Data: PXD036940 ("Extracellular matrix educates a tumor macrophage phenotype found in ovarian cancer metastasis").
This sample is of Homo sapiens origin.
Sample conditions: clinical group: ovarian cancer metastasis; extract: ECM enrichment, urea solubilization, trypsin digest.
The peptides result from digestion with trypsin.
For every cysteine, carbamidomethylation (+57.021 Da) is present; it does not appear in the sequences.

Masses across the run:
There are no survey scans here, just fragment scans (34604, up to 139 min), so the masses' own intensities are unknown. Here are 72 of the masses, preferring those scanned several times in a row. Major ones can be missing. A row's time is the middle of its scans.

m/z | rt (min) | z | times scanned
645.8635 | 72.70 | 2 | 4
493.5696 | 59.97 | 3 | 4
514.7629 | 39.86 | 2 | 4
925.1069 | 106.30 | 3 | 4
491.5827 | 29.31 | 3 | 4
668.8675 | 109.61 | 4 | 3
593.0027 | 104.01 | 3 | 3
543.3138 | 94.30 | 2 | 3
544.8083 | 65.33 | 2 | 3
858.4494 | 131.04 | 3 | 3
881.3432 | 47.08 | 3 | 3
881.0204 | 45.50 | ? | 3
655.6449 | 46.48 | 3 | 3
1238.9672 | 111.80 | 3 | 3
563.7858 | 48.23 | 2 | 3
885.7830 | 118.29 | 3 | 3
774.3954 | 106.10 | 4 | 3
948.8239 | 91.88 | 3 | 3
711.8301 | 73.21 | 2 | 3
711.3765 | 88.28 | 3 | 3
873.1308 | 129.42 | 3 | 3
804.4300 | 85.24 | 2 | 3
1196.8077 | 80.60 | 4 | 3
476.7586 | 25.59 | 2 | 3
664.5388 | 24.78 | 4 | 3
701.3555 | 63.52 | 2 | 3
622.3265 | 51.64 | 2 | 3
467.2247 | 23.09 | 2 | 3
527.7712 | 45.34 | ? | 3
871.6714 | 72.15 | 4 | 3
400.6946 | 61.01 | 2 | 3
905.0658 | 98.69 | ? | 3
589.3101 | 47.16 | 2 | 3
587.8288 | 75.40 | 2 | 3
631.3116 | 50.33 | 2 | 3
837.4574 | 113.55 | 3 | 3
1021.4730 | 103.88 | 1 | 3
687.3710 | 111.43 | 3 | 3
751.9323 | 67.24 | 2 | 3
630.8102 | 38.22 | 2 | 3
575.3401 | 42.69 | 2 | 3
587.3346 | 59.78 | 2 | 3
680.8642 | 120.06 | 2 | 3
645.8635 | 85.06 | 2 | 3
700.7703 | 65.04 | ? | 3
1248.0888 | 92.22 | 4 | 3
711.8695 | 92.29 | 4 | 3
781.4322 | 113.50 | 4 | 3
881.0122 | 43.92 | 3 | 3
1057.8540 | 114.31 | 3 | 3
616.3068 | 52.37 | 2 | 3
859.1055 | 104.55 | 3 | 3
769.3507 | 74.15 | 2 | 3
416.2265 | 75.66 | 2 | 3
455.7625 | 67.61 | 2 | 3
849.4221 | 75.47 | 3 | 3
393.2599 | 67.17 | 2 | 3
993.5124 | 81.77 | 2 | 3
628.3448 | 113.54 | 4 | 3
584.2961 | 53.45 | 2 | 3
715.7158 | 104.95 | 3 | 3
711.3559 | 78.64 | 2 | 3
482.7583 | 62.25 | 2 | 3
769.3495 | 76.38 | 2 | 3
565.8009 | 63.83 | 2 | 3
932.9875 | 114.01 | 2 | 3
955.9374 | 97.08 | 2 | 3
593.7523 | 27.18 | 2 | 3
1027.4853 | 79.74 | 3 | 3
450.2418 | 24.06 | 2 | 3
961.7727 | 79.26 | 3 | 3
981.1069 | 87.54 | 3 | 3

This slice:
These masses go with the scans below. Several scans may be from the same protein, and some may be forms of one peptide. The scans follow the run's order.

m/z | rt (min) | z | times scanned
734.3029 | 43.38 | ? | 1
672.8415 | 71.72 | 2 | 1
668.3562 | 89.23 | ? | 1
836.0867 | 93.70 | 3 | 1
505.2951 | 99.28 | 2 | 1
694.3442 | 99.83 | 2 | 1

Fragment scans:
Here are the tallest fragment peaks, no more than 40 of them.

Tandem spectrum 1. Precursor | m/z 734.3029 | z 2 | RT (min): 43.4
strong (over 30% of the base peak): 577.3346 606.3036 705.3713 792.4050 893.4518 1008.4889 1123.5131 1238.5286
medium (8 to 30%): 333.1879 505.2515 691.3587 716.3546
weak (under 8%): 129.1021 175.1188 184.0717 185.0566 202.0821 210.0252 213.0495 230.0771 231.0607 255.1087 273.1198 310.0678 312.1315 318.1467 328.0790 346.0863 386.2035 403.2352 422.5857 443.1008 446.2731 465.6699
Peak assignments: y(8) at 893.4518; y(11) at 1238.5286; y(7) at 792.4050; y(5) at 606.3036; y(10) at 1123.5131; y(6) at 705.3713; y(3) at 333.1879; y(4) at 446.2731; b(2) at 230.0771; int. DD at 231.0607; b(4)-NH3 at 443.1008; a(2) at 202.0821; b(3)-NH3 at 328.0790; int. DDD at 346.0863; y(1) at 175.1188; b(2)-NH3 at 213.0495
Peptide: NDDDDTSVCLGTR
Posterior probability: 99%
Could also be: nothing close
Source protein: Endogenous retroviral envelope protein HEMO (ERVMER34-1, Q9H9K5)

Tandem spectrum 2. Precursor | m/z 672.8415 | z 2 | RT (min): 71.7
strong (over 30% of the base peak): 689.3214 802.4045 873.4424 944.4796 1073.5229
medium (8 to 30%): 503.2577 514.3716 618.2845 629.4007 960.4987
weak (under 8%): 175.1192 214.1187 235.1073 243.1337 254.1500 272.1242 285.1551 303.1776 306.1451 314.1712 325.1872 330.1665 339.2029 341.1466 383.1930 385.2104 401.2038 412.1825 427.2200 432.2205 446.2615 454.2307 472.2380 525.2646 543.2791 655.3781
Peak assignments: y(9) at 944.4796; y(8) at 873.4424; y(7) at 802.4045; y(6) at 689.3214; y(10) at 1073.5229; y(4) at 503.2577; y(5) at 618.2845; b(5)-H2O at 454.2307; b(6)-H2O at 525.2646; y(2) at 303.1776; b(3)-H2O at 254.1500; b(6) at 543.2791; b(4)-H2O at 383.1930; b(5) at 472.2380; int. LE at 243.1337; b(4) at 401.2038; int. LEA at 314.1712; int. EAA at 272.1242; y(1) at 175.1192; int. LEAA at 385.2104; y(3) at 432.2205; int. SLE at 330.1665
Peptide: ASLEAAIADAEQR
Posterior probability: 99%
Could also be: nothing close
Source protein: Keratin, type II cytoskeletal 8 (KRT8, P05787) (or a close relative)

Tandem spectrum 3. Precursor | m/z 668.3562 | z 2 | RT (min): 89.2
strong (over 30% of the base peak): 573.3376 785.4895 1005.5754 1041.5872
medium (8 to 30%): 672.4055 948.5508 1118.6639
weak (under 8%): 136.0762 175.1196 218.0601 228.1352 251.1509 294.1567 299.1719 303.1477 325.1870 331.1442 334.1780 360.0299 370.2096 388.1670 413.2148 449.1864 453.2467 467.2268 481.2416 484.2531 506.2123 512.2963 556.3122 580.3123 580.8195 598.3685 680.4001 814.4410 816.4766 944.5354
Peak assignments: y(9) at 1005.5754; y(7) at 785.4895; y(5) at 573.3376; y(8) at 948.5508; y(6) at 672.4055; y(10) at 1118.6639; b(3) at 331.1442; y(5)-NH3 at 556.3122; b(2) at 218.0601; b(4) at 388.1670; int. LGY at 334.1780; Imm-Y at 136.0762; a(3) at 303.1477; y(1) at 175.1196; int. GLG at 228.1352
Peptide: CGLGYLVPSLTR
Posterior probability: 99%
Could also be: nothing close
Source protein: Endogenous retroviral envelope protein HEMO (ERVMER34-1, Q9H9K5)

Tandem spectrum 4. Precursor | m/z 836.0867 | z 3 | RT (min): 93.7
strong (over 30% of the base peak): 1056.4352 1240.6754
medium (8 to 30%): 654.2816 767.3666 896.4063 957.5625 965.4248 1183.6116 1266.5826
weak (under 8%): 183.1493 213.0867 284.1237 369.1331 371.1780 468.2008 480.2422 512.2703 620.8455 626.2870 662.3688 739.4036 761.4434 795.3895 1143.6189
Peak assignments: y(12) at 1240.6754; b(8) at 1056.4352; y(9) at 957.5625; b(7) at 896.4063; b(6) at 767.3666; b(10) at 1266.5826; b(5) at 654.2816; y(7) at 761.4434; y(6) at 662.3688; y(11) at 1143.6189; b(4) at 468.2008; a(5) at 626.2870; b(3) at 369.1331; y(12)²⁺ at 620.8455; int. PVVTN(deam) at 512.2703; int. PDA at 284.1237; int. PD at 213.0867; int. PDAPV at 480.2422
Peptide: AHCVWLECPIPDAPVVTN(deam)VTVK
Posterior probability: 90%
Could also be: nothing close
Source protein: Integrin alpha-3 (ITGA3, P26006)

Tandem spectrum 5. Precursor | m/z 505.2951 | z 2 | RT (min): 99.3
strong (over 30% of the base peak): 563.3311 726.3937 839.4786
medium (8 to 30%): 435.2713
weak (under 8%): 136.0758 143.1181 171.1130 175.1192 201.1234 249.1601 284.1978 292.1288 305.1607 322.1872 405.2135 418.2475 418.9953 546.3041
Peak assignments: y(5) at 726.3937; y(6) at 839.4786; y(4) at 563.3311; y(3) at 435.2713; y(4)-NH3 at 546.3041; a(2) at 143.1181; int. LYQ at 405.2135; y(2) at 322.1872; b(2) at 171.1130; y(1) at 175.1192; Imm-Y at 136.0758; int. YQ at 292.1288; y(2)-NH3 at 305.1607; b(3) at 284.1978; y(3)-NH3 at 418.2475
Peptide: GLLYQLFR
Posterior probability: 99%
Could also be: nothing close
Source protein: Endogenous retroviral envelope protein HEMO (ERVMER34-1, Q9H9K5)

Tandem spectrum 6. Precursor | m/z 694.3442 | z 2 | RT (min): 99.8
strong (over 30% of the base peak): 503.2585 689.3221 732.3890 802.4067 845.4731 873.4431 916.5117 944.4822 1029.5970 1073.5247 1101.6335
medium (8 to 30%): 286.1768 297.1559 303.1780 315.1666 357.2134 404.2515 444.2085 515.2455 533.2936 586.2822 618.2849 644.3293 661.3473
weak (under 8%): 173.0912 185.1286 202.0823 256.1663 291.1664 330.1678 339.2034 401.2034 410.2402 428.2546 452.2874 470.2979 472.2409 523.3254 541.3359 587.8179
Compared with scan 2, the neutral mass is about 43.01 Da heavier. Shared peaks include scan 2's y(2), y(4), y(5), y(6), y(7), y(8), y(9) and y(10). Moved by the same mass: scan 2's b(4) to 444.2085, b(5) to 515.2455, b(6) to 586.2822.
Peak assignments: y(9) at 944.4822; y(8) at 873.4431; y(6) at 689.3221; y(10) at 1073.5247; y(7) at 802.4067; y(4) at 503.2585; b(5) at 515.2455; y(5) at 618.2849; b(4) at 444.2085; b(6) at 586.2822; b(3) at 315.1666; b(3)-H2O at 297.1559; y(2) at 303.1780; int. SLEA at 401.2034; b(2) at 202.0823; int. AAI at 256.1663; int. SLE at 330.1678; int. AI at 185.1286
Peptide: (carb)-ASLEAAIADAEQR
Posterior probability: 85%
Could also be: nothing close
Source protein: Keratin, type II cytoskeletal 8 (KRT8, P05787) (or a close relative)

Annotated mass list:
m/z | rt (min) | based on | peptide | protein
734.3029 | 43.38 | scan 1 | NDDDDTSVCLGTR | ERVMER34-1
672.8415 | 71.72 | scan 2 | ASLEAAIADAEQR | KRT8 (or a close relative)
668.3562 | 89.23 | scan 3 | CGLGYLVPSLTR | ERVMER34-1
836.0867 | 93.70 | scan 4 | AHCVWLECPIPDAPVVTN(deam)VTVK | ITGA3
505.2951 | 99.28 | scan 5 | GLLYQLFR | ERVMER34-1
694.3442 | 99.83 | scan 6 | (carb)-ASLEAAIADAEQR | KRT8 (or a close relative)

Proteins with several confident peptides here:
- Scans 1, 3 and 5: 3 peptides of Endogenous retroviral envelope protein HEMO (ERVMER34-1, Q9H9K5). These scans cover residues 170-182, 238-245 and 317-328 of its 563 residues.